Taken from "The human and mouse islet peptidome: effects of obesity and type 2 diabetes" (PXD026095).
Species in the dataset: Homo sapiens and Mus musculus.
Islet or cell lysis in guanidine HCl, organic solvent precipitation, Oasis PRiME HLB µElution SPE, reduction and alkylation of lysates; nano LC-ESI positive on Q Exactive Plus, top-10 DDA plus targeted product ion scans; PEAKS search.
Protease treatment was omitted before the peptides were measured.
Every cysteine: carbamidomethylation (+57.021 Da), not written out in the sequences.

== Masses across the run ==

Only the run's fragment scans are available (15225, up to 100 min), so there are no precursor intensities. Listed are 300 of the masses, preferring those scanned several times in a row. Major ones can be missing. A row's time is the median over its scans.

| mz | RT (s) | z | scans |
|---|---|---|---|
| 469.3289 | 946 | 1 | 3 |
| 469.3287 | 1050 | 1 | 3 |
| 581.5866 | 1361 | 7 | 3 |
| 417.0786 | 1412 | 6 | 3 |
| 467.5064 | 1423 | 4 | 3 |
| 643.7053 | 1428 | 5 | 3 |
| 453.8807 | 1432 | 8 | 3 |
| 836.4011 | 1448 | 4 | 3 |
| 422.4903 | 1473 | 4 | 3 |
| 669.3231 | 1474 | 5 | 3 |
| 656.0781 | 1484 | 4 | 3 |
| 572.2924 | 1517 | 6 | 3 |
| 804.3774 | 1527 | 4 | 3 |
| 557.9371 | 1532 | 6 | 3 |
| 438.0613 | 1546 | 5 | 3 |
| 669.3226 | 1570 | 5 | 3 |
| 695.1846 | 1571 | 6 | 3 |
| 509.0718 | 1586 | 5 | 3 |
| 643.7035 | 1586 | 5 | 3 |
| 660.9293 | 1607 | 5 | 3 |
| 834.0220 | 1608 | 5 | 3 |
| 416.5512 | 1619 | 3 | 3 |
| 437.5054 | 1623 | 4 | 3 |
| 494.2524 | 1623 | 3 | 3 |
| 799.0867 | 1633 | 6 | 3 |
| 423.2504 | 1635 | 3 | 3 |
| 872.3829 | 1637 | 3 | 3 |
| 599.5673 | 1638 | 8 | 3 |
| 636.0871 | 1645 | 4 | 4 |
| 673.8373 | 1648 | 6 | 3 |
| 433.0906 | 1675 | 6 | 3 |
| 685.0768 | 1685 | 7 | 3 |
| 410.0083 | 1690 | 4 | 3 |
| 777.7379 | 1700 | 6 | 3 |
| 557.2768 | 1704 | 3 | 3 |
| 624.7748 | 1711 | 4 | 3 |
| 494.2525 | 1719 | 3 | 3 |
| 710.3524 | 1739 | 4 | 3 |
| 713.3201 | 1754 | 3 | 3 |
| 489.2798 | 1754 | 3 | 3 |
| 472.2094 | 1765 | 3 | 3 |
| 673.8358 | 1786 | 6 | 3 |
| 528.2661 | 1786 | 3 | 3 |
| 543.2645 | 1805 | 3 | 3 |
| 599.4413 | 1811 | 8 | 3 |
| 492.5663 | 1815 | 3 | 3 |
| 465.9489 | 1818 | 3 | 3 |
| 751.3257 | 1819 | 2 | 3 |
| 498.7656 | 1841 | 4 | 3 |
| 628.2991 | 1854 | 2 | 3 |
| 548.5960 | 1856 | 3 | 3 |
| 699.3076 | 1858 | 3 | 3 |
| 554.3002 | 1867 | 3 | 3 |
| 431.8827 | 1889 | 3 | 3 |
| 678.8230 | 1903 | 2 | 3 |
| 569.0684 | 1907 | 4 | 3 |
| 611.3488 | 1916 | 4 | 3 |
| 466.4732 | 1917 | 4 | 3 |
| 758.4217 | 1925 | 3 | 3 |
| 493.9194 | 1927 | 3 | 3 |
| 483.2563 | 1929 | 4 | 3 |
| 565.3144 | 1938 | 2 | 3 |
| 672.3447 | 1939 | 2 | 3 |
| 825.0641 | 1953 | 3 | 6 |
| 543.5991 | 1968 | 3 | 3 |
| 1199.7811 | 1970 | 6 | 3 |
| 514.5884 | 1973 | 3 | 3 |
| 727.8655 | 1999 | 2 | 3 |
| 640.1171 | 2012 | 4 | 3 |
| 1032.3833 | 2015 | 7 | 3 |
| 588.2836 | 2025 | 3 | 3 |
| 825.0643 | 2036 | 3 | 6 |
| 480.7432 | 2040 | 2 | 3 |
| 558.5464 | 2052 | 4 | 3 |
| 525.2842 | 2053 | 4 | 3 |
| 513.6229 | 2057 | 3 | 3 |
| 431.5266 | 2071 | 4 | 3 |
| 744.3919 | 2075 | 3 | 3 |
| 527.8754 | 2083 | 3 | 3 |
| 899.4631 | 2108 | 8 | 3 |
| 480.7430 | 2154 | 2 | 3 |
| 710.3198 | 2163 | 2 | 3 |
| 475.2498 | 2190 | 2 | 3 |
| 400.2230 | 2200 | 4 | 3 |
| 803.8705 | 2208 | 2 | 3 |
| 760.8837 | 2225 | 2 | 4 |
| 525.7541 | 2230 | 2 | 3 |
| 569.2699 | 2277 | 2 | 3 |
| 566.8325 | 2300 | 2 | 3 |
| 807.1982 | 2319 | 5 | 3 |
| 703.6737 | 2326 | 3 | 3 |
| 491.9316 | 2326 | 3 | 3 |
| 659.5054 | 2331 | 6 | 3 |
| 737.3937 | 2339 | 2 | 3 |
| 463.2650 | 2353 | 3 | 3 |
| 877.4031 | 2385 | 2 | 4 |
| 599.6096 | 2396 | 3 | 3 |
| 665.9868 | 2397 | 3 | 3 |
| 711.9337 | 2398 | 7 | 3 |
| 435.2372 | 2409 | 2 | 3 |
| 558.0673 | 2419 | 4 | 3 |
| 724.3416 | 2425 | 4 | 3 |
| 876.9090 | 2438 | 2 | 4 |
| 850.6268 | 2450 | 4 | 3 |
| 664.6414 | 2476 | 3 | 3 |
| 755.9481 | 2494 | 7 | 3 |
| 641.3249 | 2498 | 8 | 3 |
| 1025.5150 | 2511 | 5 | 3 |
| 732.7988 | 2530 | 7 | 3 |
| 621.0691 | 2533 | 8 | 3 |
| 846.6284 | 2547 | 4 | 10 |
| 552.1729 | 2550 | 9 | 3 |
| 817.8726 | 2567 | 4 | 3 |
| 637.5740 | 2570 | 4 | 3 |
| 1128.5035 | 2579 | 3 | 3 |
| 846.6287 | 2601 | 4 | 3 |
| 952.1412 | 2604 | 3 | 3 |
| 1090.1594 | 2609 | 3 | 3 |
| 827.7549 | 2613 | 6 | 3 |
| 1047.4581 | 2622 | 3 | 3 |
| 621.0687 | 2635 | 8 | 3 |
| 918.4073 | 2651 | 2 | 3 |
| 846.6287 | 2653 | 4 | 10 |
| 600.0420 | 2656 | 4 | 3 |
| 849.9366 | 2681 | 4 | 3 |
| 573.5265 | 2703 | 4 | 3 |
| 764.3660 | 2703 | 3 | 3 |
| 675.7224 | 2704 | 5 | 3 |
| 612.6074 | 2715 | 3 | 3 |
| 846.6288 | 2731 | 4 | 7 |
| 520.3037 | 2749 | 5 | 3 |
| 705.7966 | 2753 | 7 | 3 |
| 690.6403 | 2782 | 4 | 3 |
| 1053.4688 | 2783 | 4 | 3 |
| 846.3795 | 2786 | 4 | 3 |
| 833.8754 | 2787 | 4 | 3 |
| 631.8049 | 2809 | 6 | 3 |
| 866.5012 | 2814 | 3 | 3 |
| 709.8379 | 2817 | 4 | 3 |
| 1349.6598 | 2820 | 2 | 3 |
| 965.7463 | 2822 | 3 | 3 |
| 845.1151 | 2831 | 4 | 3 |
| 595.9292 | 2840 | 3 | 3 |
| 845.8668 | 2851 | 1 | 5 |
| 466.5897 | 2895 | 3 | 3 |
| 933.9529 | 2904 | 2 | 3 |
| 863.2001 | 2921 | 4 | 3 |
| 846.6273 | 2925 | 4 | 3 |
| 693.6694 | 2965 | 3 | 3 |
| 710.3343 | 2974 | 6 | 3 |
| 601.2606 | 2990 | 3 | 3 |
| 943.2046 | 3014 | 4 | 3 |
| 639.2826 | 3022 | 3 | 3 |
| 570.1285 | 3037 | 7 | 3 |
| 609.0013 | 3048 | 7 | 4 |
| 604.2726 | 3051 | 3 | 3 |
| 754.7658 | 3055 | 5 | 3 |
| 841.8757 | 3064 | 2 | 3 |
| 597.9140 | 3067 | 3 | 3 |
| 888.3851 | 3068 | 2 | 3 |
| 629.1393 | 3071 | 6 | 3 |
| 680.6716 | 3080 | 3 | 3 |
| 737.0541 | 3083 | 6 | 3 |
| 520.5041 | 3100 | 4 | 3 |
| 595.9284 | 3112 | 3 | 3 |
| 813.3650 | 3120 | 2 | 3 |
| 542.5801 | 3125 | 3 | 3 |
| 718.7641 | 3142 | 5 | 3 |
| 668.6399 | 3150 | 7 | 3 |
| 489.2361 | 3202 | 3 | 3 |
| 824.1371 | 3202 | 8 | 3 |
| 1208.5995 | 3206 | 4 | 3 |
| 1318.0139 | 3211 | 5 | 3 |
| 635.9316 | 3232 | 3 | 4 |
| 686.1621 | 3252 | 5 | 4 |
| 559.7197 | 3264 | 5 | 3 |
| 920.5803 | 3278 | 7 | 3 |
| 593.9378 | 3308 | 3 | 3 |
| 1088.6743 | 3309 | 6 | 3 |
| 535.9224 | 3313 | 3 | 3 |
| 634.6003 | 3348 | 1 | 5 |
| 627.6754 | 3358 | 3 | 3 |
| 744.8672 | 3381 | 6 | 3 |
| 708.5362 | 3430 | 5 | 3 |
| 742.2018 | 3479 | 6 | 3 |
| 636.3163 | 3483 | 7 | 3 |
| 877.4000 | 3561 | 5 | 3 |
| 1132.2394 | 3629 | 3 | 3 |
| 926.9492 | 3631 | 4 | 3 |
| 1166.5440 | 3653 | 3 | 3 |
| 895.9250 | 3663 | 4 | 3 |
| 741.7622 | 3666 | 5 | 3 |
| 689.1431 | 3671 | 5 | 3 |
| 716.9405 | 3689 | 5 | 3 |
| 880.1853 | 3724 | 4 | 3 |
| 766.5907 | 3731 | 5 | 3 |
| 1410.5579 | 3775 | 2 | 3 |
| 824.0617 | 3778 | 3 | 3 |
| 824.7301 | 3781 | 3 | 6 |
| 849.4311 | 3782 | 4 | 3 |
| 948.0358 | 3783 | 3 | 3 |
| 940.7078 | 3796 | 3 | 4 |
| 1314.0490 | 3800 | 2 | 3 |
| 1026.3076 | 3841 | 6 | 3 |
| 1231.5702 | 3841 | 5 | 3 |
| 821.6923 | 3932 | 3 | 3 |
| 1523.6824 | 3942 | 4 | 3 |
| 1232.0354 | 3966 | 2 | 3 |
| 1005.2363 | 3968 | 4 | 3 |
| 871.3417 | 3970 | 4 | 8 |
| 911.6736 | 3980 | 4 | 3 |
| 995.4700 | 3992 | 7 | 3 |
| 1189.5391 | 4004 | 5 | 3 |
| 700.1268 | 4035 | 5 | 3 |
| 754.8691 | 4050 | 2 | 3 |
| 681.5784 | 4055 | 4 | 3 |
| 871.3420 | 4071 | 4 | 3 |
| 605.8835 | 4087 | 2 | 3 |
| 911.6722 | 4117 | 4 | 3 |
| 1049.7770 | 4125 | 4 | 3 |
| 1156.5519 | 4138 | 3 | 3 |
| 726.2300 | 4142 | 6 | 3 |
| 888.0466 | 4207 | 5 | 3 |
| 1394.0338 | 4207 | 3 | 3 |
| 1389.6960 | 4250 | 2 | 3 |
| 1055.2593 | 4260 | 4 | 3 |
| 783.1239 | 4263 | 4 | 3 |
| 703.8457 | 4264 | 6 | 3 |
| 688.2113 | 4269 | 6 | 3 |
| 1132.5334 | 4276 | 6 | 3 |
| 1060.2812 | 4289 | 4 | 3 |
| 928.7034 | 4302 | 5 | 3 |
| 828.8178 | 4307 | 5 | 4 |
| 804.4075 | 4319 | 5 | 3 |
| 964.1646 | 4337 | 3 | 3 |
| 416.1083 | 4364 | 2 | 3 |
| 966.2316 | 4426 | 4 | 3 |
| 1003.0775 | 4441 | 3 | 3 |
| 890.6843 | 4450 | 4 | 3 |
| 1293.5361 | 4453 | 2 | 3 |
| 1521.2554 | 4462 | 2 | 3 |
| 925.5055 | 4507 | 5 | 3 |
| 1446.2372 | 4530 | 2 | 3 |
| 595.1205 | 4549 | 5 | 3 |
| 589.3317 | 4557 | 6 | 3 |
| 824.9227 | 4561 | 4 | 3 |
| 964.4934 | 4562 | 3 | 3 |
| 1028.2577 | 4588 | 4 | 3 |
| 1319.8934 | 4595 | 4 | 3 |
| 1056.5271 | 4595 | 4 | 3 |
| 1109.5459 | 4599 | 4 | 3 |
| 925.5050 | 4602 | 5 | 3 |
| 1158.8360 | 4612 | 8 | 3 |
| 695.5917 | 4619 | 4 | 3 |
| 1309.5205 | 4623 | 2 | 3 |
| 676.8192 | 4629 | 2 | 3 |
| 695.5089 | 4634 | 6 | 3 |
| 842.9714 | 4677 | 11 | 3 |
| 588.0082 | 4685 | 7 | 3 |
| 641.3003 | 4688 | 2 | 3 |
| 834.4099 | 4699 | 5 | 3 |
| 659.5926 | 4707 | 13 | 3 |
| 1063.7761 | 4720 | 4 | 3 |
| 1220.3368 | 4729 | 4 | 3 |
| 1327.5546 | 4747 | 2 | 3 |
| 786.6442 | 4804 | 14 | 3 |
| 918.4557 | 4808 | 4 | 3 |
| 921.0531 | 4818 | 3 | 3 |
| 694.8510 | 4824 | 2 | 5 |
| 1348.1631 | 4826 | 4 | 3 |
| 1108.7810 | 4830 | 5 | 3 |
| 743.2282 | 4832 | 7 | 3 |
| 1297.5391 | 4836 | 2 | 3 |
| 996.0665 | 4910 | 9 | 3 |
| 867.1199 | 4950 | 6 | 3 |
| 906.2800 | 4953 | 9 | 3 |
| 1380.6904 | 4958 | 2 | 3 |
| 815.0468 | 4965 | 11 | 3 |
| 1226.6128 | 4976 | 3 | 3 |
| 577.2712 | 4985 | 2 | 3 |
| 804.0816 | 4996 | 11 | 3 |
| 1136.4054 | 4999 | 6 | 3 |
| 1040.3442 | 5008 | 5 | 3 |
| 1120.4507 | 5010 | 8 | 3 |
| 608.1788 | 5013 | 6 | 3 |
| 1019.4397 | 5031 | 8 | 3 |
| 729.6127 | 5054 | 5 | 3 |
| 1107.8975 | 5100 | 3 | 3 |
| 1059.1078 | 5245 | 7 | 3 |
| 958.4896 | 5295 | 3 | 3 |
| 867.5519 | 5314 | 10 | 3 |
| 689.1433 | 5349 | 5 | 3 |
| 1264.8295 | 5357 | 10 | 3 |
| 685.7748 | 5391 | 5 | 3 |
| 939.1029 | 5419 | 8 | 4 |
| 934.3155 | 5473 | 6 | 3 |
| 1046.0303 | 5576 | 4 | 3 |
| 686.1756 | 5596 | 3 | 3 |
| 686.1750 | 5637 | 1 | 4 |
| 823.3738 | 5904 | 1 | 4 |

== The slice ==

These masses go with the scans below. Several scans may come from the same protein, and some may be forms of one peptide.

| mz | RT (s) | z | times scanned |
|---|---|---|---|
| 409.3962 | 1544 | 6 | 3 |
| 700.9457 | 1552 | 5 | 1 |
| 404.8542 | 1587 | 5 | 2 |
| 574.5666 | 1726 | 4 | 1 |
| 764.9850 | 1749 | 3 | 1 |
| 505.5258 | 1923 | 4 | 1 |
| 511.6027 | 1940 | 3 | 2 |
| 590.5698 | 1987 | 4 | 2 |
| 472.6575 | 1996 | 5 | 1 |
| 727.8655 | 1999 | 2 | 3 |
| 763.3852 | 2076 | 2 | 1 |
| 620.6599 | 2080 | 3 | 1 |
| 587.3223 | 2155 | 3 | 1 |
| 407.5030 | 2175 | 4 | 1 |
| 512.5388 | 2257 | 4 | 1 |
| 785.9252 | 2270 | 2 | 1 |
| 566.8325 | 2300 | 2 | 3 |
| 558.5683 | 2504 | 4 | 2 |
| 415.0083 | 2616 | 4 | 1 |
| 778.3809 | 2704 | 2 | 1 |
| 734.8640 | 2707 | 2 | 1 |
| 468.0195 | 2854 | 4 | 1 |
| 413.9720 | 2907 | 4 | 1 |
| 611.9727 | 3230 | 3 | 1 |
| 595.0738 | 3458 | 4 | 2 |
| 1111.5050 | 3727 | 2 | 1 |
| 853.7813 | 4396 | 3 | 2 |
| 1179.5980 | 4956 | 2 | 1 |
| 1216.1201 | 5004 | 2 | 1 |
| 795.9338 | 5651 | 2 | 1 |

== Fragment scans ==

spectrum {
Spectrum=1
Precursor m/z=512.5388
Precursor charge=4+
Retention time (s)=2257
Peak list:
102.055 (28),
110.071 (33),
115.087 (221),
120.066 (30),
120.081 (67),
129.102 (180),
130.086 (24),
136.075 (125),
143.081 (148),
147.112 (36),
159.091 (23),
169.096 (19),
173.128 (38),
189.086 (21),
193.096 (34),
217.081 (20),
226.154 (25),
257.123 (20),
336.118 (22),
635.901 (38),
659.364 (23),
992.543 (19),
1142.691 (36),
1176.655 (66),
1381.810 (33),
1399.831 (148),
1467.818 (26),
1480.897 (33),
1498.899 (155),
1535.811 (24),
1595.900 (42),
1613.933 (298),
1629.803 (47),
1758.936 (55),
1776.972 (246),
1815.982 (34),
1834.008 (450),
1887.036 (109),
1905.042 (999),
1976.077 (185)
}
Proposed sequence: AAAGYDVEKNNSRIKLGLK - tentative; else AAAGYDVEKNNSRIKLGIK - tentative
Mass alone cannot separate the I and L versions.
Fragment ions (best match): 147.112: y1; 1142.691: y10; 635.901: y11++; 1399.831: y12; 1498.899: y13; 1613.933: y14; 1776.972: y15; 1834.008: y16; 1905.042: y17; 1976.077: y18; 659.364: y18+++; 143.081: b2; 129.102: y1-H2O; 130.086: y1-NH3; 1381.810: y12-H2O; 1480.897: y13-H2O; 1595.900: y14-H2O; 1815.982: y16-H2O; 1887.036: y17-H2O; 115.087: a2; 336.118: internal GYD; 102.055: imm E; 136.075: imm Y

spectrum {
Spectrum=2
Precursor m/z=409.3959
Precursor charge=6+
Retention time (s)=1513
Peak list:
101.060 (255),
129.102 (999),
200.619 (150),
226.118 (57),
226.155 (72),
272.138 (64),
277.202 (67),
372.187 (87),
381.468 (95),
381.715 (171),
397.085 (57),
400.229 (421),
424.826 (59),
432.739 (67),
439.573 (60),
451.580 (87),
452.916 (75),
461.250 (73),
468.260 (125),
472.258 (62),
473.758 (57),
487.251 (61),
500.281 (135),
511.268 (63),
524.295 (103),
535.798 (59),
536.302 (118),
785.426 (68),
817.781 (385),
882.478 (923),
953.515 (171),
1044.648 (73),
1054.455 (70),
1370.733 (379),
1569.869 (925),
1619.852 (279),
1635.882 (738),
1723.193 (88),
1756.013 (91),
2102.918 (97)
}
Proposed sequence: PKRKAEGDAKGDKAKVKDEPQR - good
Fragment ions: 400.229: y3; 200.619: y3++; 500.281: y8++; 535.798: y9++; 1370.733: y12; 1569.869: y14; 226.155: b2; 882.478: b8; 953.515: b9; 461.250: b13+++; 432.739: b8-H2O++; 468.260: b9-H2O++; 817.781: precursor+++; 226.118: internal PQ; 372.187: internal GDAK

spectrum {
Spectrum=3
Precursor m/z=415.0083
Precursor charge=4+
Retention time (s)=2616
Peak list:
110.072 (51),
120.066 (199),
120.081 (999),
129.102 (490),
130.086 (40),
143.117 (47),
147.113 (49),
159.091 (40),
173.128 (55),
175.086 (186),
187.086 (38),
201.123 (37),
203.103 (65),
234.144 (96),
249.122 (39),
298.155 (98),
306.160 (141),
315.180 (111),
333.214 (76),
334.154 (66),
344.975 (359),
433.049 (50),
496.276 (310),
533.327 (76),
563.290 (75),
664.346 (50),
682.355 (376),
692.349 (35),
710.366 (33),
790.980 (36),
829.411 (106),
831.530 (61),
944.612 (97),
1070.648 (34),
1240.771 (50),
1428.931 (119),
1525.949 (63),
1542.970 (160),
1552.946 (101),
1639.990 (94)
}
Proposed sequence: NNSRIKLGLKSLVSK - tentative; else NNSRIKLGIKSLVSK - tentative
Mass alone cannot separate the I and L versions.
Fragment ions (best match): 147.113: y1; 234.144: y2; 333.214: y3; 533.327: y5; 831.530: y8; 944.612: y9; 1428.931: y13; 1542.970: y14; 129.102: y1-H2O; 130.086: y1-NH3; 1525.949: y14-NH3

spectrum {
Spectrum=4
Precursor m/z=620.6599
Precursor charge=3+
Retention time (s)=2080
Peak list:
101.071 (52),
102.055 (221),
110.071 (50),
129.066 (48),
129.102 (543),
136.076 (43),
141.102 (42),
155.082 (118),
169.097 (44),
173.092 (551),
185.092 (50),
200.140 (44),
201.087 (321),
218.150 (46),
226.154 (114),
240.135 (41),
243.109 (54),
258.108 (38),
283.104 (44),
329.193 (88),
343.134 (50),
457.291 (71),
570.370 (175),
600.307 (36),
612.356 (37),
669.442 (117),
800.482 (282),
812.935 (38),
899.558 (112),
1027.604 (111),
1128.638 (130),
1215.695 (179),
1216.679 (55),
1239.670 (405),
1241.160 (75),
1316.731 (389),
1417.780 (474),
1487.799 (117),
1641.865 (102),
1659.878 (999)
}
Proposed sequence: AEGGGATTSTQVMVIKRPG - firm
Fragment ions: 173.092: y2; 329.193: y3; 457.291: y4; 570.370: y5; 669.442: y6; 800.482: y7; 899.558: y8; 1027.604: y9; 1128.638: y10; 1215.695: y11; 1316.731: y12; 1417.780: y13; 1659.878: y17; 201.087: b2; 258.108: b3; 155.082: y2-H2O; 1641.865: y17-H2O; 129.066: internal GA; 243.109: internal GGGA; 101.071: imm Q; 102.055: imm E

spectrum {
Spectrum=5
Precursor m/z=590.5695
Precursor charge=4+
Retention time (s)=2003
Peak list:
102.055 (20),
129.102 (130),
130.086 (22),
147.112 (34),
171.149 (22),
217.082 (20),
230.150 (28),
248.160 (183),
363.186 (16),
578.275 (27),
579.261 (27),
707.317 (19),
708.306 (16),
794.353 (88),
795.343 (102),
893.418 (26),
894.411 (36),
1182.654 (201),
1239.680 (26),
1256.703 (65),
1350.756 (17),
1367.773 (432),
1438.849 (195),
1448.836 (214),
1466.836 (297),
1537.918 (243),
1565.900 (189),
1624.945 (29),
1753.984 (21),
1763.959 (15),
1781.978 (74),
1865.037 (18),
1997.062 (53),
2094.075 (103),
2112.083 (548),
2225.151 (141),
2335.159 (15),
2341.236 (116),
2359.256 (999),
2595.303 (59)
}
Proposed sequence: (pyro)-QKTTTRRIVDGKVVSETNDTK - firm
Fragment ions: 147.112: y1; 248.160: y2; 363.186: y3; 578.275: y5; 707.317: y6; 794.353: y7; 893.418: y8; 1182.654: b10; 1239.680: b11; 1367.773: b12; 1466.836: b13; 1565.900: b14; 1781.978: b16; 1997.062: b18; 2112.083: b19; 129.102: y1-H2O; 130.086: y1-NH3; 230.150: y2-H2O; 1350.756: b12-NH3; 1448.836: b13-H2O; 1763.959: b16-H2O; 1865.037: b17-H2O; 2094.075: b19-H2O; 1438.849: a13; 1537.918: a14; 1753.984: a16; 2359.256: precursor; 217.082: internal SE; 102.055: imm E

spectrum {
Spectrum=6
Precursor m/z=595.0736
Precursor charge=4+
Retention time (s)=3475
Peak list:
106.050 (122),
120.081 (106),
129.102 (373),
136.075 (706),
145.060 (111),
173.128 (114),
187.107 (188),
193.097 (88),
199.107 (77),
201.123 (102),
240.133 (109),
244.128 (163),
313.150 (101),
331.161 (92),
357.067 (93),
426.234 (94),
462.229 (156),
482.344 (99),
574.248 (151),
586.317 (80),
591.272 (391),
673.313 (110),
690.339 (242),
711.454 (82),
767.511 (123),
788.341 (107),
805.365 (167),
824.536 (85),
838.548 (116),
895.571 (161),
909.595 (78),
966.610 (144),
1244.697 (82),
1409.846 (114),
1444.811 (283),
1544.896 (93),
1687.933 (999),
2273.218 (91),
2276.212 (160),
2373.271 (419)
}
Proposed sequence: SGVSLAALKKALAAAGYDVEKNNS - good
Fragment ions: 106.050: y1; 462.229: y4; 591.272: y5; 690.339: y6; 805.365: y7; 145.060: b2; 244.128: b3; 331.161: b4; 586.317: b7; 1409.846: b16; 1687.933: b18; 574.248: y5-NH3; 673.313: y6-NH3; 788.341: y7-NH3; 2273.218: y23-NH3; 313.150: b4-H2O; 426.234: b5-H2O; 173.128: internal SL-CO; 187.107: internal VS; 201.123: internal SL; 136.075: imm Y

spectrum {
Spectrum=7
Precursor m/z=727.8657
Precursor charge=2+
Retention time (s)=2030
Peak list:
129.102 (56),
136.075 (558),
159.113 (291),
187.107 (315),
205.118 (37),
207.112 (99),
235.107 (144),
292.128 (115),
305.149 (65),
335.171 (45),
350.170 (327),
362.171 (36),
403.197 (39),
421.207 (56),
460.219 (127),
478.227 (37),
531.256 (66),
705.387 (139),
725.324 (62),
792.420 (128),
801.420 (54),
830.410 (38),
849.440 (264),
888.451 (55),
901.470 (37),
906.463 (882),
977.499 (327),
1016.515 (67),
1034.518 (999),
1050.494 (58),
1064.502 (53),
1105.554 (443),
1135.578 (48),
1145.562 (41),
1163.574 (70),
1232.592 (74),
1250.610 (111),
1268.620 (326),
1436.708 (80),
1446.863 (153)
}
Proposed sequence: SVYAGAGGSGSRISVS - firm
Fragment ions: 205.118: y2; 705.387: y7; 792.420: y8; 849.440: y9; 906.463: y10; 977.499: y11; 1034.518: y12; 1105.554: y13; 1268.620: y14; 187.107: b2; 350.170: b3; 421.207: b4; 478.227: b5; 1050.494: b12; 1163.574: b13; 1250.610: b14; 888.451: y10-H2O; 1016.515: y12-H2O; 403.197: b4-H2O; 460.219: b5-H2O; 531.256: b6-H2O; 1145.562: b13-H2O; 1232.592: b14-H2O; 159.113: a2; 1135.578: a13; 207.112: internal YA-CO; 235.107: internal YA; 292.128: internal YAG; 136.075: imm Y

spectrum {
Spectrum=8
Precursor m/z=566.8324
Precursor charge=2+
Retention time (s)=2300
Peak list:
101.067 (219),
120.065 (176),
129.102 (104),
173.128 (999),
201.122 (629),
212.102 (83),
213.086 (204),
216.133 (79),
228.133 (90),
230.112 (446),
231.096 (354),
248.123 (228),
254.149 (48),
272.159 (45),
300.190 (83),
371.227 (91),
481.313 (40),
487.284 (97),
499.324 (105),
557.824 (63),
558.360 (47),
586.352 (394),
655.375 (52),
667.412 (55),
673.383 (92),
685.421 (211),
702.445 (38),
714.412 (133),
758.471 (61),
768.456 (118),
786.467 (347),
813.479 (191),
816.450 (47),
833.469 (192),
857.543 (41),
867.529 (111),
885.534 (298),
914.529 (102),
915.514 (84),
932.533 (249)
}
Proposed sequence: SLVSKGTLVQT - firm
Fragment ions: 120.065: y1; 248.123: y2; 833.469: y8; 932.533: y9; 201.122: b2; 300.190: b3; 673.383: b7; 786.467: b8; 885.534: b9; 230.112: y2-H2O; 231.096: y2-NH3; 816.450: y8-NH3; 914.529: y9-H2O; 915.514: y9-NH3; 655.375: b7-H2O; 768.456: b8-H2O; 867.529: b9-H2O; 173.128: a2; 758.471: a8; 857.543: a9; 557.824: precursor-H2O++; 216.133: internal SK; 228.133: internal VQ; 254.149: internal GTL-H2O; 272.159: internal GTL; 371.227: internal GTLV

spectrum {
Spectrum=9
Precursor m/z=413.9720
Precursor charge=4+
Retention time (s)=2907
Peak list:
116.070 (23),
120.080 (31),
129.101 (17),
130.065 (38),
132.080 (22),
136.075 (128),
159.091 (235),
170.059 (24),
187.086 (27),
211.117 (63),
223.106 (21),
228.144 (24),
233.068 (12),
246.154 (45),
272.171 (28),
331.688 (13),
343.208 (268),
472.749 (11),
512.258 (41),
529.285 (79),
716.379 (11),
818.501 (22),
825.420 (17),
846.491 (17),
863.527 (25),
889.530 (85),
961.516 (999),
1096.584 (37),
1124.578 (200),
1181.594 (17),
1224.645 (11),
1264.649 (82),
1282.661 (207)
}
Proposed sequence: SYRVRALDYWARP - firm
Fragment ions: 116.070: y1; 272.171: y2; 343.208: y3; 529.285: y4; 331.688: b5++; 846.491: b7; 961.516: b8; 1124.578: b9; 512.258: y4-NH3; 716.379: b6-NH3; 472.749: b8-NH3++; 223.106: a2; 818.501: a7; 1096.584: a9; 228.144: internal RA; 136.075: imm Y; 159.091: imm W

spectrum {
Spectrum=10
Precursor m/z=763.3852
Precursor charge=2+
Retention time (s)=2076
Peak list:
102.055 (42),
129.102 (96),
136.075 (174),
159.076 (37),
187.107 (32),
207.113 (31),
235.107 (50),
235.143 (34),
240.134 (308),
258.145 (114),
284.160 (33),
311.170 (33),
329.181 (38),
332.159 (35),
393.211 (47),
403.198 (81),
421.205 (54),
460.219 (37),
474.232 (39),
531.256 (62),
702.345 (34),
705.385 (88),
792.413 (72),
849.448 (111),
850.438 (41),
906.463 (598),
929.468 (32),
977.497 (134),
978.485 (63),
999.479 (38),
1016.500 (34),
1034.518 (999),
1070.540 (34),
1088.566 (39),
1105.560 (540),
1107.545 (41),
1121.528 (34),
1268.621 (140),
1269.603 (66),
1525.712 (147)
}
Against scan 7, this peptide measures about 71.04 Da heavier. Shared peaks include scan 7's y7, y8, y9, y10, y11, y12, y13 and y14. Shifted by that mass: scan 7's b2 to 258.145 (b3 here), b3 to 421.205 (b4 here), b12 to 1121.528 (b13 here).
Proposed sequence: ASVYAGAGGSGSRISVS - firm
Fragment ions: 705.385: y7; 792.413: y8; 849.448: y9; 906.463: y10; 977.497: y11; 1034.518: y12; 1105.560: y13; 1268.621: y14; 159.076: b2; 258.145: b3; 421.205: b4; 1121.528: b13; 187.107: y2-H2O; 1016.500: y12-H2O; 240.134: b3-H2O; 403.198: b4-H2O; 474.232: b5-H2O; 531.256: b6-H2O; 702.345: b16-NH3++; 393.211: a4; 207.113: internal YA-CO; 235.107: internal YA; 136.075: imm Y

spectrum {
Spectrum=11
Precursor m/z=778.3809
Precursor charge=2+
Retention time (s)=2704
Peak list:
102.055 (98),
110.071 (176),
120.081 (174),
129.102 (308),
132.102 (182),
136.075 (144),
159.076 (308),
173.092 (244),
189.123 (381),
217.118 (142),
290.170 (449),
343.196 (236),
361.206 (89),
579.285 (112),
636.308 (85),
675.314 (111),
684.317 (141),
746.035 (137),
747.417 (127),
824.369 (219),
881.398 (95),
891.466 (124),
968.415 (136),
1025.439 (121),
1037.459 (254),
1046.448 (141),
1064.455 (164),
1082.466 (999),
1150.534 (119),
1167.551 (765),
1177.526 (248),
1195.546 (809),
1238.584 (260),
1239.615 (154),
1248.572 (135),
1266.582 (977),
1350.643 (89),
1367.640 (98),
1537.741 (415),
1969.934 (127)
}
Proposed sequence: STSFRGGMGSGGLATGI - firm
Fragment ions: 132.102: y1; 189.123: y2; 290.170: y3; 361.206: y4; 579.285: b5; 636.308: b6; 824.369: b8; 881.398: b9; 968.415: b10; 1025.439: b11; 1082.466: b12; 1195.546: b13; 1266.582: b14; 1367.640: b15; 684.317: b15++; 343.196: y4-H2O; 1350.643: y15-NH3; 675.314: b7-H2O; 1064.455: b12-H2O; 1177.526: b13-H2O; 1248.572: b14-H2O; 1167.551: a13; 1238.584: a14; 159.076: internal TG; 173.092: internal AT; 120.081: imm F

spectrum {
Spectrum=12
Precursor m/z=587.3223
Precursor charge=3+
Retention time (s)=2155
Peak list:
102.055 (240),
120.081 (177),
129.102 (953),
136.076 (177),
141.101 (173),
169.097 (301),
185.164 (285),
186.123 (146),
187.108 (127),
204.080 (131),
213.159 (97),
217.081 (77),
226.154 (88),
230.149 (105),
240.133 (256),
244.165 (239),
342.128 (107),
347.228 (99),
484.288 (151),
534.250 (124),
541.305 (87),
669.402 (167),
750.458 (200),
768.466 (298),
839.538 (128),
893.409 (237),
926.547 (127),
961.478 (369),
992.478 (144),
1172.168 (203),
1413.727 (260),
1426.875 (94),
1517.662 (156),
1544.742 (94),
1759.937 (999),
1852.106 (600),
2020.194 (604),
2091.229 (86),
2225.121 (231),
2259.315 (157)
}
Proposed sequence: RIVDGKVVSETNDTKV - good
Fragment ions: 347.228: y3; 893.409: y8; 992.478: y9; 484.288: b4; 541.305: b5; 669.402: b6; 768.466: b7; 1413.727: b13; 750.458: b7-H2O; 1759.937: precursor; 102.055: imm E

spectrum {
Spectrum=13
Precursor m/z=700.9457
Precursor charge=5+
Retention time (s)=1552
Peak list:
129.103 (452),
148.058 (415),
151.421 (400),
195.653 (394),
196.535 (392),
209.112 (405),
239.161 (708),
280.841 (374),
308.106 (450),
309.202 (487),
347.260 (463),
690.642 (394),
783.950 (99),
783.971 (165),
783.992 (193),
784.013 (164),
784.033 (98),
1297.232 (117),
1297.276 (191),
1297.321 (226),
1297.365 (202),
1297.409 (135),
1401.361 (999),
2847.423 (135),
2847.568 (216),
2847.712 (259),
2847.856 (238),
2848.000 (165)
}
Proposed sequence: none found

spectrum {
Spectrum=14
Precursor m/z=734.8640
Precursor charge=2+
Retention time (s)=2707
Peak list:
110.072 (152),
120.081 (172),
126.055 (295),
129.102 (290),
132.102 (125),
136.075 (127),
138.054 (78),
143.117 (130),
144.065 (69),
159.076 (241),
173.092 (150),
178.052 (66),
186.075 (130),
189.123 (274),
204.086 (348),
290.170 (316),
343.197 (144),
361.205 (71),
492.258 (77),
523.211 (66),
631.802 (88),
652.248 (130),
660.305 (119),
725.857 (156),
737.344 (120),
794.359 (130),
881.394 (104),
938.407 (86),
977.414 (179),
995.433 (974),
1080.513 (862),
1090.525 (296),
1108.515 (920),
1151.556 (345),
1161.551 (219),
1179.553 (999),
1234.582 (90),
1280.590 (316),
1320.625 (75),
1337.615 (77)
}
Compared with scan 11, this peptide measures about 87.03 Da lighter. Recurring here: scan 11's y1, y2, y3 and y4. Moved by the same mass: that scan's b5 to 492.258 (b4 here), b8 to 737.344 (b7 here), b9 to 794.359 (b8 here), b10 to 881.394 (b9 here), b11 to 938.407 (b10 here).
Proposed sequence: TSFRGGMGSGGLATGI - firm
Fragment ions: 132.102: y1; 189.123: y2; 290.170: y3; 361.205: y4; 492.258: b4; 737.344: b7; 794.359: b8; 881.394: b9; 938.407: b10; 995.433: b11; 1108.515: b12; 1179.553: b13; 1280.590: b14; 1337.615: b15; 343.197: y4-H2O; 977.414: b11-H2O; 1161.551: b13-H2O; 631.802: b14-H2O++; 660.305: b15-H2O++; 1151.556: a13; 725.857: precursor-H2O++; 159.076: internal TG; 173.092: internal AT; 120.081: imm F

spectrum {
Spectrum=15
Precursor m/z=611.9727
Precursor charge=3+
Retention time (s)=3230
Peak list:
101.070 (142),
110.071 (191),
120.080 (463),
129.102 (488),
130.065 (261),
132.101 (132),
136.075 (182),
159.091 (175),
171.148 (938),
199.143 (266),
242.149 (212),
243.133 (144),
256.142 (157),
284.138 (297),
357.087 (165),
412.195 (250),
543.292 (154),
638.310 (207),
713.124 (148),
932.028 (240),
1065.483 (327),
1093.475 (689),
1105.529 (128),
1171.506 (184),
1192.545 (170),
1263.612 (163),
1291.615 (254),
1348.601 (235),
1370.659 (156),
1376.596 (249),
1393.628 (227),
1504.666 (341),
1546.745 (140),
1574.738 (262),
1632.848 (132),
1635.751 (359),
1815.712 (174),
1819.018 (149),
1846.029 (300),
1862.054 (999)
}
Proposed sequence: VVGGEDARPHSWPWQI - good
Fragment ions: 132.101: y1; 543.292: y4; 1635.751: y14; 199.143: b2; 1105.529: b11; 1291.615: b12; 1574.738: b14; 242.149: y2-H2O; 243.133: y2-NH3; 1504.666: y12-NH3; 1370.659: b13-H2O; 171.148: a2; 1263.612: a12; 1546.745: a14; 412.195: internal PWQ; 101.070: imm Q; 110.071: imm H; 159.091: imm W

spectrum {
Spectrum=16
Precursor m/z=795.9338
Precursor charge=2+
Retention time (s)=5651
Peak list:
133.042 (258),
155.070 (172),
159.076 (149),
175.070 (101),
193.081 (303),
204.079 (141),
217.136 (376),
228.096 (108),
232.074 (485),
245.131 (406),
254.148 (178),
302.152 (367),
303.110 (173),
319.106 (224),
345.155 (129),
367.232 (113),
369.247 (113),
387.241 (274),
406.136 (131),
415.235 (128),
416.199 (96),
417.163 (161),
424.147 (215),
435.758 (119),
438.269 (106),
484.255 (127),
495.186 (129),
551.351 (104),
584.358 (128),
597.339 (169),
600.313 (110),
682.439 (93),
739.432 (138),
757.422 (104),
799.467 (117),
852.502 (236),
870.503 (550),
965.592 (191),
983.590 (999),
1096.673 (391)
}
Proposed sequence: MLGITVLAALLACASS - firm
Fragment ions: 193.081: y2; 424.147: y4; 495.186: y5; 245.131: b2; 302.152: b3; 415.235: b4; 799.467: b8; 870.503: b9; 983.590: b10; 1096.673: b11; 175.070: y2-H2O; 406.136: y4-H2O; 597.339: b6-H2O; 852.502: b9-H2O; 217.136: a2; 387.241: a4; 159.076: internal AS; 204.079: internal AC-CO; 232.074: internal AC; 303.110: internal ACA; 319.106: internal CAS; 345.155: internal LAC; 369.247: internal LAAL; 133.042: imm C(cam)

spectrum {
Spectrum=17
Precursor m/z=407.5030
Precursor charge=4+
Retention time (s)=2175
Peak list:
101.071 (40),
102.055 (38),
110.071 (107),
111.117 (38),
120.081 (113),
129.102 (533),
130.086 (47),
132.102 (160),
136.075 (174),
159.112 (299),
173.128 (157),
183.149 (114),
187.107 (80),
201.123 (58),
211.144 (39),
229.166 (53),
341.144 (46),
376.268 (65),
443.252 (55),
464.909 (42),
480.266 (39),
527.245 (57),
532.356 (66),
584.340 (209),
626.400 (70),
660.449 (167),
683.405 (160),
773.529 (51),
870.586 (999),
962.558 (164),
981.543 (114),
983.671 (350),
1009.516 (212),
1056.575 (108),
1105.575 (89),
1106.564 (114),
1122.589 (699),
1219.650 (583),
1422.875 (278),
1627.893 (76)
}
Proposed sequence: SVQETVLPIKKRKT - good
Fragment ions: 532.356: y4; 660.449: y5; 773.529: y6; 870.586: y7; 983.671: y8; 187.107: b2; 102.055: y1-H2O; 1422.875: y12-H2O; 527.245: b5-H2O; 159.112: a2; 443.252: internal ETVL; 101.071: imm Q

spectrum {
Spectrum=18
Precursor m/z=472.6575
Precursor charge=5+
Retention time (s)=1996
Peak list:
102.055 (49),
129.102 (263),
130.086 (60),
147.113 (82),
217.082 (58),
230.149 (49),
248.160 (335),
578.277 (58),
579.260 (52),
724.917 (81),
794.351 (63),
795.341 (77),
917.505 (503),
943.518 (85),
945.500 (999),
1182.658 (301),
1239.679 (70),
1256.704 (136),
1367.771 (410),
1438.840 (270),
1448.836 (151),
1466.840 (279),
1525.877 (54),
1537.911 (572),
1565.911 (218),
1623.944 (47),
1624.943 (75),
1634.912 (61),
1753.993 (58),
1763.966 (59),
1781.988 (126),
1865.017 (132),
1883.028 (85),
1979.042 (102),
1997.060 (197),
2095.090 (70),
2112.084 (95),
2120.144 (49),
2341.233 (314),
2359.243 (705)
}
Same neutral mass as scan 5, in a different charge state and at about the same time. Recurring here: scan 5's b14, b16, b18, b19, y1, y2, y5 and y7.
Proposed sequence: (pyro)-QKTTTRRIVDGKVVSETNDTK - firm
Fragment ions: 147.113: y1; 248.160: y2; 578.277: y5; 794.351: y7; 2120.144: y19; 1182.658: b10; 1239.679: b11; 1367.771: b12; 1466.840: b13; 1565.911: b14; 1781.988: b16; 1883.028: b17; 1997.060: b18; 2112.084: b19; 129.102: y1-H2O; 130.086: y1-NH3; 230.149: y2-H2O; 1448.836: b13-H2O; 724.917: b13-H2O++; 1763.966: b16-H2O; 1865.017: b17-H2O; 2095.090: b19-NH3; 1438.840: a13; 1537.911: a14; 1753.993: a16; 2359.243: precursor; 217.082: internal SE; 102.055: imm E

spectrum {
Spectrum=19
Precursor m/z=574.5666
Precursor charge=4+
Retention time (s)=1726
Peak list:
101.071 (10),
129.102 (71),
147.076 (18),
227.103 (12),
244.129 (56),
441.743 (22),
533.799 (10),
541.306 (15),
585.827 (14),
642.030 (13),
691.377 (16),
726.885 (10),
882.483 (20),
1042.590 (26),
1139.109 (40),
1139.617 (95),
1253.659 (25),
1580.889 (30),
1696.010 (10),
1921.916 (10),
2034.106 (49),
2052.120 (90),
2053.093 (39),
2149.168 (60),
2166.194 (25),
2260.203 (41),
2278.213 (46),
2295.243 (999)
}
Proposed sequence: PKRKAEGDAKGDKAKVKDEPQ - good
Fragment ions: 147.076: y1; 244.129: y2; 1042.590: y9; 882.483: b8; 441.743: b8++; 541.306: b10++; 1253.659: b12; 691.377: b13++; 1580.889: b15; 2052.120: b19; 2149.168: b20; 227.103: y2-NH3; 1139.617: y10-H2O; 2034.106: b19-H2O; 2295.243: precursor; 101.071: imm Q

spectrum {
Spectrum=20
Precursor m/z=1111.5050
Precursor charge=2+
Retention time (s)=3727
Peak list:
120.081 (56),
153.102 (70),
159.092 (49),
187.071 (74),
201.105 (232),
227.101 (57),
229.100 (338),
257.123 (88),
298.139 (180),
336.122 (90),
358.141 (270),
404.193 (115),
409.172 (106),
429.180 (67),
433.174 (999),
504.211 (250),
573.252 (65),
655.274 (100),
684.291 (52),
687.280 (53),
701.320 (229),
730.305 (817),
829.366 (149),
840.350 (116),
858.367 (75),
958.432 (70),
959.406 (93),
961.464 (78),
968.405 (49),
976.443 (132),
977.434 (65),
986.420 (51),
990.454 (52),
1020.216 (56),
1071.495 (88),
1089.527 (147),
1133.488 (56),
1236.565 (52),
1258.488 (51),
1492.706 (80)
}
Proposed sequence: VDETQQQFIFQQPEAPMEG - firm
Fragment ions: 336.122: y3; 433.174: y4; 504.211: y5; 730.305: y7; 858.367: y8; 986.420: y9; 1133.488: y10; 573.252: b5; 829.366: b7; 976.443: b8; 1089.527: b9; 1492.706: b12; 187.071: y2-H2O; 840.350: y8-H2O; 968.405: y9-H2O; 684.291: b6-NH3; 958.432: b8-H2O; 959.406: b8-NH3; 1071.495: b9-H2O; 201.105: internal PM-CO; 227.101: internal PE; 229.100: internal PM; 257.123: internal QQ; 298.139: internal PEA; 358.141: internal PME; 404.193: internal QQF; 429.180: internal EAPM; 655.274: internal PEAPME; 120.081: imm F

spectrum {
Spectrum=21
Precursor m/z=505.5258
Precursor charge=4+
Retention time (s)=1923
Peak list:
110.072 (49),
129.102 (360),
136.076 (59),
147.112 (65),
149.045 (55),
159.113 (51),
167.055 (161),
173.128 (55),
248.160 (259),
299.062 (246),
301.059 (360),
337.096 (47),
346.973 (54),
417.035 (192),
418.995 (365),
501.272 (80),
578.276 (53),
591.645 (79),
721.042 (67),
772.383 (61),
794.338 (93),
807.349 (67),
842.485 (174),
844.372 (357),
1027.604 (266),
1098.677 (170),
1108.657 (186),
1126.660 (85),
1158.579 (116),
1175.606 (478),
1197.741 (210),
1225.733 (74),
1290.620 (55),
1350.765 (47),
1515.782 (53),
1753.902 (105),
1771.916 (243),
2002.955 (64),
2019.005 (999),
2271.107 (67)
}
Against scan 5, this peptide measures about 340.17 Da lighter. Shared peaks include scan 5's y1, y2, y5 and y7. Moved by the same mass: that scan's b10 to 842.485 (b7 here), b12 to 1027.604 (b9 here), b13 to 1126.660 (b10 here), b14 to 1225.733 (b11 here), b19 to 1771.916 (b16 here).
Proposed sequence: TTRRIVDGKVVSETNDTK - good
Fragment ions: 147.112: y1; 248.160: y2; 578.276: y5; 794.338: y7; 842.485: b7; 1027.604: b9; 1126.660: b10; 1225.733: b11; 1771.916: b16; 129.102: y1-H2O; 1108.657: b10-H2O; 1753.902: b16-H2O; 1098.677: a10; 1197.741: a11; 501.272: precursor-NH3++++

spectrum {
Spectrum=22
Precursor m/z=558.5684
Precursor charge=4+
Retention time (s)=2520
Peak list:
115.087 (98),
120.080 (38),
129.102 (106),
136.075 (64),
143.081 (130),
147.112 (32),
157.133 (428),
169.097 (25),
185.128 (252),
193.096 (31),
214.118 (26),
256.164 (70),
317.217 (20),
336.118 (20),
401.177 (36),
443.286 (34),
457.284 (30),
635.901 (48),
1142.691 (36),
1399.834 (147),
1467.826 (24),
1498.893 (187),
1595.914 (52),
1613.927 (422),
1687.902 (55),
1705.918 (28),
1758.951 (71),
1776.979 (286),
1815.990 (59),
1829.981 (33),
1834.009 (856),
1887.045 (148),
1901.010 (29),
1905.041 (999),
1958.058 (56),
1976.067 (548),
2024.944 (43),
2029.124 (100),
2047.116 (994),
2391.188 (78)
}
Proposed sequence: ALAAAGYDVEKNNSRIKLGLK - tentative; else ALAAAGYDVEKNNSRIKLGIK - tentative
Mass alone cannot separate the I and L versions.
Fragment ions (best match): 147.112: y1; 317.217: y3; 1142.691: y10; 635.901: y11++; 1399.834: y12; 1498.893: y13; 1613.927: y14; 1776.979: y15; 1834.009: y16; 1905.041: y17; 1976.067: y18; 2047.116: y19; 185.128: b2; 256.164: b3; 129.102: y1-H2O; 1595.914: y14-H2O; 1815.990: y16-H2O; 1887.045: y17-H2O; 1958.058: y18-H2O; 2029.124: y19-H2O; 157.133: a2; 115.087: internal AA-CO; 143.081: internal AA; 214.118: internal AAA; 336.118: internal GYD; 136.075: imm Y

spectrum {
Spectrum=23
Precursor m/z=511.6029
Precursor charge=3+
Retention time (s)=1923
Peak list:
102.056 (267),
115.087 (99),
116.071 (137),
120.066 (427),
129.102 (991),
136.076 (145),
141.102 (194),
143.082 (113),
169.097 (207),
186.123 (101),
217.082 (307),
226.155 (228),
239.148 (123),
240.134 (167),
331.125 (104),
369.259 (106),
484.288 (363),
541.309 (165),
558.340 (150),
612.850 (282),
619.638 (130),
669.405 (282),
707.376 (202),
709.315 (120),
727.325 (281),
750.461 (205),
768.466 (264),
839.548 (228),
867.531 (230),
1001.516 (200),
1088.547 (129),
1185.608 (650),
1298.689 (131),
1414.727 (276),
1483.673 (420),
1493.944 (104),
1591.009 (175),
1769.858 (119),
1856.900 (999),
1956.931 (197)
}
Compared with scan 12, this peptide measures about 227.16 Da lighter. Recurring here: scan 12's b4, b5, b6 and b7. Moved by the same mass: that scan's y3 to 120.066 (y1 here).
Proposed sequence: RIVDGKVVSETNDT - firm
Fragment ions: 120.066: y1; 369.259: b3; 484.288: b4; 541.309: b5; 669.405: b6; 768.466: b7; 867.531: b8; 1298.689: b12; 707.376: b13++; 102.056: y1-H2O; 217.082: y2-H2O; 331.125: y3-H2O; 750.461: b7-H2O; 839.548: a8

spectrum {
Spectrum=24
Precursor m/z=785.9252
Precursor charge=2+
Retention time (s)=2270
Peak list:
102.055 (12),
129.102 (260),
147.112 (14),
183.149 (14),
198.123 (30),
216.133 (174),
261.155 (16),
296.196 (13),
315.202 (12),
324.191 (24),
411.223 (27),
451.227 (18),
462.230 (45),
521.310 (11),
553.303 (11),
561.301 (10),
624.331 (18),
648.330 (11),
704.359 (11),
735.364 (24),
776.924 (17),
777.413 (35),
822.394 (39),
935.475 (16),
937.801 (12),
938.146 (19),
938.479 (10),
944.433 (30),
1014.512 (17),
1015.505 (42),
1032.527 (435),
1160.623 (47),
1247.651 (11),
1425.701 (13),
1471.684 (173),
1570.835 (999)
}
Proposed sequence: (pyro)-QLVSKPLSSSVSNNK - firm
Fragment ions: 147.112: y1; 261.155: y2; 462.230: y4; 561.301: y5; 648.330: y6; 735.364: y7; 822.394: y8; 935.475: y9; 1032.527: y10; 1160.623: y11; 1247.651: y12; 624.331: y12++; 324.191: b3; 411.223: b4; 129.102: y1-H2O; 1014.512: y10-H2O; 1015.505: y10-NH3; 521.310: b5-H2O; 704.359: b14-NH3++; 296.196: a3; 776.924: precursor-H2O++; 777.413: precursor-NH3++; 1570.835: precursor; 315.202: internal VSK

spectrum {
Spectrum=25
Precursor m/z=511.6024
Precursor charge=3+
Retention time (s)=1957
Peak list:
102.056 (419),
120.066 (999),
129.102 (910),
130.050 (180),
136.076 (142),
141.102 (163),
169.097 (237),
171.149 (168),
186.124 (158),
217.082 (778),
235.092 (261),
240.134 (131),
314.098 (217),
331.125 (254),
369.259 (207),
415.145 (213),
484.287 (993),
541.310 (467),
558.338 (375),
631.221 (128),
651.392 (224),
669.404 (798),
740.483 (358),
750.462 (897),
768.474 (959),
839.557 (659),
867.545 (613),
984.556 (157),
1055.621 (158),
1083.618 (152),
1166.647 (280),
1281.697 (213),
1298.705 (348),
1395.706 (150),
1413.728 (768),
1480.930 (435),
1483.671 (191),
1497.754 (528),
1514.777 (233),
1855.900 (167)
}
Same precursor as scan 23. Recurring here: scan 23's b3, b4, b5, b6, b7, b8, b12 and y1.
Proposed sequence: RIVDGKVVSETNDT - firm
Fragment ions: 120.066: y1; 235.092: y2; 369.259: b3; 484.287: b4; 541.310: b5; 669.404: b6; 768.474: b7; 867.545: b8; 1083.618: b10; 1298.705: b12; 1413.728: b13; 102.056: y1-H2O; 217.082: y2-H2O; 331.125: y3-H2O; 651.392: b6-H2O; 750.462: b7-H2O; 1166.647: b11-H2O; 1395.706: b13-H2O; 1055.621: a10; 186.124: internal GK

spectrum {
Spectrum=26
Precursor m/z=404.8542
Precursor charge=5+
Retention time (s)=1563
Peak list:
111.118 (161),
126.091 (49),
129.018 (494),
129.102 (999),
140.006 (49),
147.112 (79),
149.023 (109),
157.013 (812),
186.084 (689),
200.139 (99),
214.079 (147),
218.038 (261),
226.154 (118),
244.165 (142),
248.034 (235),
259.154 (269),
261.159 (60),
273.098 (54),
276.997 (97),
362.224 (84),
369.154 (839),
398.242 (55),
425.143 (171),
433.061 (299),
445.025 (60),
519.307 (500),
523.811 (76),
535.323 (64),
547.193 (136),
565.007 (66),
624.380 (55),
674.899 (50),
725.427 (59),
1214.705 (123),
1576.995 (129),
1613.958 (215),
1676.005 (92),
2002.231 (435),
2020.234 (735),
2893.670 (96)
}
Proposed sequence: AKKPAGAAKKPKKATGAATPK - good
Fragment ions: 147.112: y1; 244.165: y2; 535.323: y11++; 565.007: y18+++; 200.139: b2; 624.380: b7; 129.102: y1-H2O; 226.154: y2-H2O; 398.242: y4-H2O; 2020.234: precursor

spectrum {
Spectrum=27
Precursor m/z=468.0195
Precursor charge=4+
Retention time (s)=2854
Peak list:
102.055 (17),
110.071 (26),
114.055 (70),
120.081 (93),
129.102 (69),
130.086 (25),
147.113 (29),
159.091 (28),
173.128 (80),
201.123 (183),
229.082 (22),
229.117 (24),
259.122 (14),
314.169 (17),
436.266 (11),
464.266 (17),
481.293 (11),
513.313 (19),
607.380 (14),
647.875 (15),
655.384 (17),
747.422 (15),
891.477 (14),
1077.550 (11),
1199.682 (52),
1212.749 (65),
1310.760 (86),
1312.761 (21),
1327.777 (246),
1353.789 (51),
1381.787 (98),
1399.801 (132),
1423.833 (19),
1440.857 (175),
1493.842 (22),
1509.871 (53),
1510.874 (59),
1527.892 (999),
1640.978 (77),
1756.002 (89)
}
Proposed sequence: (ac)-ADISLDELIRKRGAAAK - good
Fragment ions: 147.113: y1; 1212.749: y11; 1327.777: y12; 1440.857: y13; 1527.892: y14; 1640.978: y15; 1756.002: y16; 114.055: b1; 229.082: b2; 129.102: y1-H2O; 130.086: y1-NH3; 201.123: y2-NH3; 1310.760: y12-NH3; 655.384: y12-H2O++; 1423.833: y13-NH3; 1509.871: y14-H2O; 1510.874: y14-NH3; 314.169: a3; 229.117: internal DI; 102.055: imm E

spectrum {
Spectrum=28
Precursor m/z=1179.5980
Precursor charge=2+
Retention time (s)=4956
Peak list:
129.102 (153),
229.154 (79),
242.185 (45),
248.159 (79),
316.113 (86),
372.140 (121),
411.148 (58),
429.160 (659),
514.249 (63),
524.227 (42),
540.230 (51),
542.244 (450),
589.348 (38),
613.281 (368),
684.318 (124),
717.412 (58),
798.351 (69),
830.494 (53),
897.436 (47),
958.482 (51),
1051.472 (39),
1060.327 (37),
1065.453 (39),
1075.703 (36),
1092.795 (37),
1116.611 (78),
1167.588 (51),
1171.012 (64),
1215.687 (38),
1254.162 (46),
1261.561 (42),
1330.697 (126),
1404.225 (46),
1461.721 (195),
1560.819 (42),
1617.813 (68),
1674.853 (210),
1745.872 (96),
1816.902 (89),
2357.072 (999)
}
Proposed sequence: (ac)-AEEGIAAGGVMDVNTALQEVLKT - firm
Fragment ions: 248.159: y2; 589.348: y5; 717.412: y6; 830.494: y7; 1116.611: y10; 1215.687: y11; 1330.697: y12; 1560.819: y14; 1674.853: y16; 1745.872: y17; 372.140: b3; 429.160: b4; 542.244: b5; 613.281: b6; 684.318: b7; 798.351: b9; 897.436: b10; 411.148: b4-H2O; 524.227: b5-H2O; 514.249: a5; 242.185: internal LK; 316.113: internal EEG

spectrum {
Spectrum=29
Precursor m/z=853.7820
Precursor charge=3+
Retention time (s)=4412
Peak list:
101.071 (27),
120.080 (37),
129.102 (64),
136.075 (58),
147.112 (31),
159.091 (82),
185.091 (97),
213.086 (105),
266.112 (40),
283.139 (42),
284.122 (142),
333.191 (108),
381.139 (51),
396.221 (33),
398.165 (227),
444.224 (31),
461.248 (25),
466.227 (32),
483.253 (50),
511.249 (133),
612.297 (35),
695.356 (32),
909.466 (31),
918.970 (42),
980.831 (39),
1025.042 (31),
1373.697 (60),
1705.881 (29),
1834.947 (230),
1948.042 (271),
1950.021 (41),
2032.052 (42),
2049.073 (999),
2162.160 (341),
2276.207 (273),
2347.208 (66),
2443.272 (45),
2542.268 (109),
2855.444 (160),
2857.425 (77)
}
Proposed sequence: DPANITLEPMEIRTFLASVQWK - good
Fragment ions: 147.112: y1; 333.191: y2; 461.248: y3; 1834.947: y15; 1948.042: y16; 2049.073: y17; 1025.042: y17++; 2162.160: y18; 2276.207: y19; 213.086: b2; 284.122: b3; 398.165: b4; 511.249: b5; 612.297: b6; 129.102: y1-H2O; 444.224: y3-NH3; 909.466: y15-NH3++; 2032.052: y17-NH3; 266.112: b3-H2O; 381.139: b4-NH3; 185.091: a2; 483.253: a5; 283.139: internal PAN; 396.221: internal PANI; 101.071: imm Q; 120.080: imm F; 159.091: imm W

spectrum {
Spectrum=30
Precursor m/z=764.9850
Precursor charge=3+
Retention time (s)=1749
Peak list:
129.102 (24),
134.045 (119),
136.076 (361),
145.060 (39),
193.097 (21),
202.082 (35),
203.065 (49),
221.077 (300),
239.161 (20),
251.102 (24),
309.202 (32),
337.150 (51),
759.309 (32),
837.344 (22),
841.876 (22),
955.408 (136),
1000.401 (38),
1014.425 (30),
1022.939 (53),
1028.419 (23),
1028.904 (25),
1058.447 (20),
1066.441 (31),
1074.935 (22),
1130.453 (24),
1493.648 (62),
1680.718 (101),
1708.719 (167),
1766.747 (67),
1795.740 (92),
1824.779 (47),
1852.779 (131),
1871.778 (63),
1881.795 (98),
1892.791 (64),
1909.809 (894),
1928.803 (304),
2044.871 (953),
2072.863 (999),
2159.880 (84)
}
Proposed sequence: SGGYGGSRDYYSSRSQSGGYSD - firm
Fragment ions: 134.045: y1; 221.077: y2; 1130.453: y11; 1871.778: y17; 1928.803: y18; 1074.935: y20++; 145.060: b2; 202.082: b3; 837.344: b9; 1000.401: b10; 1493.648: b14; 1708.719: b16; 1795.740: b17; 1852.779: b18; 1909.809: b19; 955.408: b19++; 2072.863: b20; 2159.880: b21; 203.065: y2-H2O; 1066.441: y20-NH3++; 1892.791: b19-NH3; 1028.419: b20-NH3++; 1824.779: a18; 1881.795: a19; 2044.871: a20; 759.309: precursor-NH3+++; 251.102: internal YS; 136.076: imm Y

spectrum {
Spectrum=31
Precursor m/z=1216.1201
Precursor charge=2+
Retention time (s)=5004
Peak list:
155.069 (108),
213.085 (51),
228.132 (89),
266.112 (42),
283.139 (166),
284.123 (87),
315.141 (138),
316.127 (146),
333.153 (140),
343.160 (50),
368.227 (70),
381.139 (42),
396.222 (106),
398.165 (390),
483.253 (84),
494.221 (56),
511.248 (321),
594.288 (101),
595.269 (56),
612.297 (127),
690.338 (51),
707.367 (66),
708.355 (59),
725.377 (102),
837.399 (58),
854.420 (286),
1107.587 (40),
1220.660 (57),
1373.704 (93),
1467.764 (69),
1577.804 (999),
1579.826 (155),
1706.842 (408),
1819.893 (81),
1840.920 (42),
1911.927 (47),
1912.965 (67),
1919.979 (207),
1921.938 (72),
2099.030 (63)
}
Relative to scan 29, this peptide measures about 128.10 Da lighter. Recurring here: that scan's b2, b3, b4, b5 and b6. Moved by the same mass: scan 29's y3 to 333.153 (y2 here), y15 to 1706.842 (y14 here).
Proposed sequence: DPANITLEPMEIRTFLASVQW - firm
Fragment ions: 333.153: y2; 1107.587: y9; 1220.660: y10; 1577.804: y13; 1706.842: y14; 213.085: b2; 284.123: b3; 398.165: b4; 511.248: b5; 612.297: b6; 725.377: b7; 854.420: b8; 1912.965: b17; 315.141: y2-H2O; 316.127: y2-NH3; 266.112: b3-H2O; 381.139: b4-NH3; 494.221: b5-NH3; 594.288: b6-H2O; 595.269: b6-NH3; 707.367: b7-H2O; 708.355: b7-NH3; 837.399: b8-NH3; 483.253: a5; 228.132: internal NI; 283.139: internal PAN; 396.222: internal PANI

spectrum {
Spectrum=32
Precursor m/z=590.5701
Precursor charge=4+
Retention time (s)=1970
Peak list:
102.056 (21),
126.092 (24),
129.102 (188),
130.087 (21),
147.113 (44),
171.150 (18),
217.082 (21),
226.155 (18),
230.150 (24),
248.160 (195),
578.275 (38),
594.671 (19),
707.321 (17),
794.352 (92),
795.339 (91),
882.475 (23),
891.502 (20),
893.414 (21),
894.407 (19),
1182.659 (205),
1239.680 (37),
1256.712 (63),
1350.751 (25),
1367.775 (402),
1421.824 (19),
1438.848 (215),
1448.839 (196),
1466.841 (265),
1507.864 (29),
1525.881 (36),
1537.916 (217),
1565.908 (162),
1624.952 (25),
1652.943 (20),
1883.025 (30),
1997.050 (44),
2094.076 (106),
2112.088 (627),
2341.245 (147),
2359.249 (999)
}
Same neutral mass as scan 18, at another charge and at about the same time. Recurring here: that scan's b13, b14, b17, b19, y1, y2, y5 and y7.
Proposed sequence: (pyro)-QKTTTRRIVDGKVVSETNDTK - firm
Fragment ions: 147.113: y1; 248.160: y2; 578.275: y5; 707.321: y6; 794.352: y7; 893.414: y8; 1182.659: b10; 1239.680: b11; 1367.775: b12; 1466.841: b13; 1565.908: b14; 1652.943: b15; 891.502: b16++; 594.671: b16+++; 1883.025: b17; 2112.088: b19; 129.102: y1-H2O; 130.087: y1-NH3; 230.150: y2-H2O; 1350.751: b12-NH3; 1448.839: b13-H2O; 2094.076: b19-H2O; 1438.848: a13; 1537.916: a14; 1624.952: a15; 2359.249: precursor; 217.082: internal SE; 102.056: imm E

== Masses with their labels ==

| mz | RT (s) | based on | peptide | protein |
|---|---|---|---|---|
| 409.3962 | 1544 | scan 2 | PKRKAEGDAKGDKAKVKDEPQR | HMGN2 |
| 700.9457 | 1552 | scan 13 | unlabelled | - |
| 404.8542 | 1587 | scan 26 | AKKPAGAAKKPKKATGAATPK | H1-4 (or a close relative) |
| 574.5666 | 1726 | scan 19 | PKRKAEGDAKGDKAKVKDEPQ | HMGN2 |
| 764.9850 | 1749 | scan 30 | SGGYGGSRDYYSSRSQSGGYSD | CIRBP |
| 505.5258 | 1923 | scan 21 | TTRRIVDGKVVSETNDTK | KRT18 (or a close relative) |
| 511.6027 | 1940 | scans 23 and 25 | RIVDGKVVSETNDT | KRT18 (or a close relative) |
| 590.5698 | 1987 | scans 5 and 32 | (pyro)-QKTTTRRIVDGKVVSETNDTK | KRT18 (or a close relative) |
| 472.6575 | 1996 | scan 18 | (pyro)-QKTTTRRIVDGKVVSETNDTK | KRT18 (or a close relative) |
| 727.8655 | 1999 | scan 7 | SVYAGAGGSGSRISVS | KRT18 (or a close relative) |
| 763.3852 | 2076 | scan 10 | ASVYAGAGGSGSRISVS | KRT18 (or a close relative) |
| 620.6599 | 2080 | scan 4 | AEGGGATTSTQVMVIKRPG | MECP2 |
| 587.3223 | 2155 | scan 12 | RIVDGKVVSETNDTKV | KRT18 (or a close relative) |
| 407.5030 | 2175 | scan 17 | SVQETVLPIKKRKT | MECP2 |
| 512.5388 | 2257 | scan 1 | AAAGYDVEKNNSRIKLGLK (I or L uncertain) | H1-4 (or a close relative) |
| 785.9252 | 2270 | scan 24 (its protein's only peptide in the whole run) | (pyro)-QLVSKPLSSSVSNNK | YTHDC1 (rests on one peptide) |
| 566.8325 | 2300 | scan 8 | SLVSKGTLVQT | H1-4 (or a close relative) |
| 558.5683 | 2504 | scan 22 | ALAAAGYDVEKNNSRIKLGLK (I or L uncertain) | H1-4 (or a close relative) |
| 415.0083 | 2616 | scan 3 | NNSRIKLGLKSLVSK (I or L uncertain) | H1-4 (or a close relative) |
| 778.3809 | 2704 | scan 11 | STSFRGGMGSGGLATGI | KRT18 (or a close relative) |
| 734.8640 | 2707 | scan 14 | TSFRGGMGSGGLATGI | KRT18 (or a close relative) |
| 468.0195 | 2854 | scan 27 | (ac)-ADISLDELIRKRGAAAK | POLDIP3 |
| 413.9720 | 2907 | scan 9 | SYRVRALDYWARP | IDUA |
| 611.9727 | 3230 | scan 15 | VVGGEDARPHSWPWQI | CTRC |
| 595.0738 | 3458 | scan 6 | SGVSLAALKKALAAAGYDVEKNNS | H1-4 (or a close relative) |
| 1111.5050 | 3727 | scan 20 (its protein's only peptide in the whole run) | VDETQQQFIFQQPEAPMEG | KPNA6 (rests on one peptide) |
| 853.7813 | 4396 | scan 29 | DPANITLEPMEIRTFLASVQWK | MAN2B1 |
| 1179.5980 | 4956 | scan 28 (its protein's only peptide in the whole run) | (ac)-AEEGIAAGGVMDVNTALQEVLKT | RPS12 (rests on one peptide) |
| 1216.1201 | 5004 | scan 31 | DPANITLEPMEIRTFLASVQW | MAN2B1 |
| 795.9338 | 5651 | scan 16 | MLGITVLAALLACASS | CTRC |

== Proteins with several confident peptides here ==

- Scans 1, 3, 6, 8, 22 and 26: 6 peptides of Histone H1.4 (H1-4, P10412, Homo sapiens). These scans cover residues 55-96 and 128-148 of its 219 residues. Each could also come from a close relative.
- Scans 2 and 19: 2 peptides of Non-histone chromosomal protein HMG-17 (HMGN2, P05204, Homo sapiens). These scans cover residues 2-23 of its 90 residues.
- Scans 4 and 17: 2 peptides of Methyl-CpG-binding protein 2 (MECP2, P51608, Homo sapiens). These scans cover residues 234-252 and 295-308 of its 486 residues.
- Scans 5, 7, 10, 11, 12, 14, 18, 21, 23, 25 and 32: 8 peptides of Keratin, type I cytoskeletal 18 (KRT18, P05783, Homo sapiens). These scans cover residues 33-49, 51-67 and 406-427 of its 430 residues.
- Scans 15 and 16: 2 peptides of Chymotrypsin-C (CTRC, Q99895, Homo sapiens). These scans cover residues 1-16 and 30-45 of its 268 residues.
- Scans 29 and 31: 2 peptides of Lysosomal alpha-mannosidase (MAN2B1, O00754, Homo sapiens). These scans cover residues 986-1007 of its 1011 residues.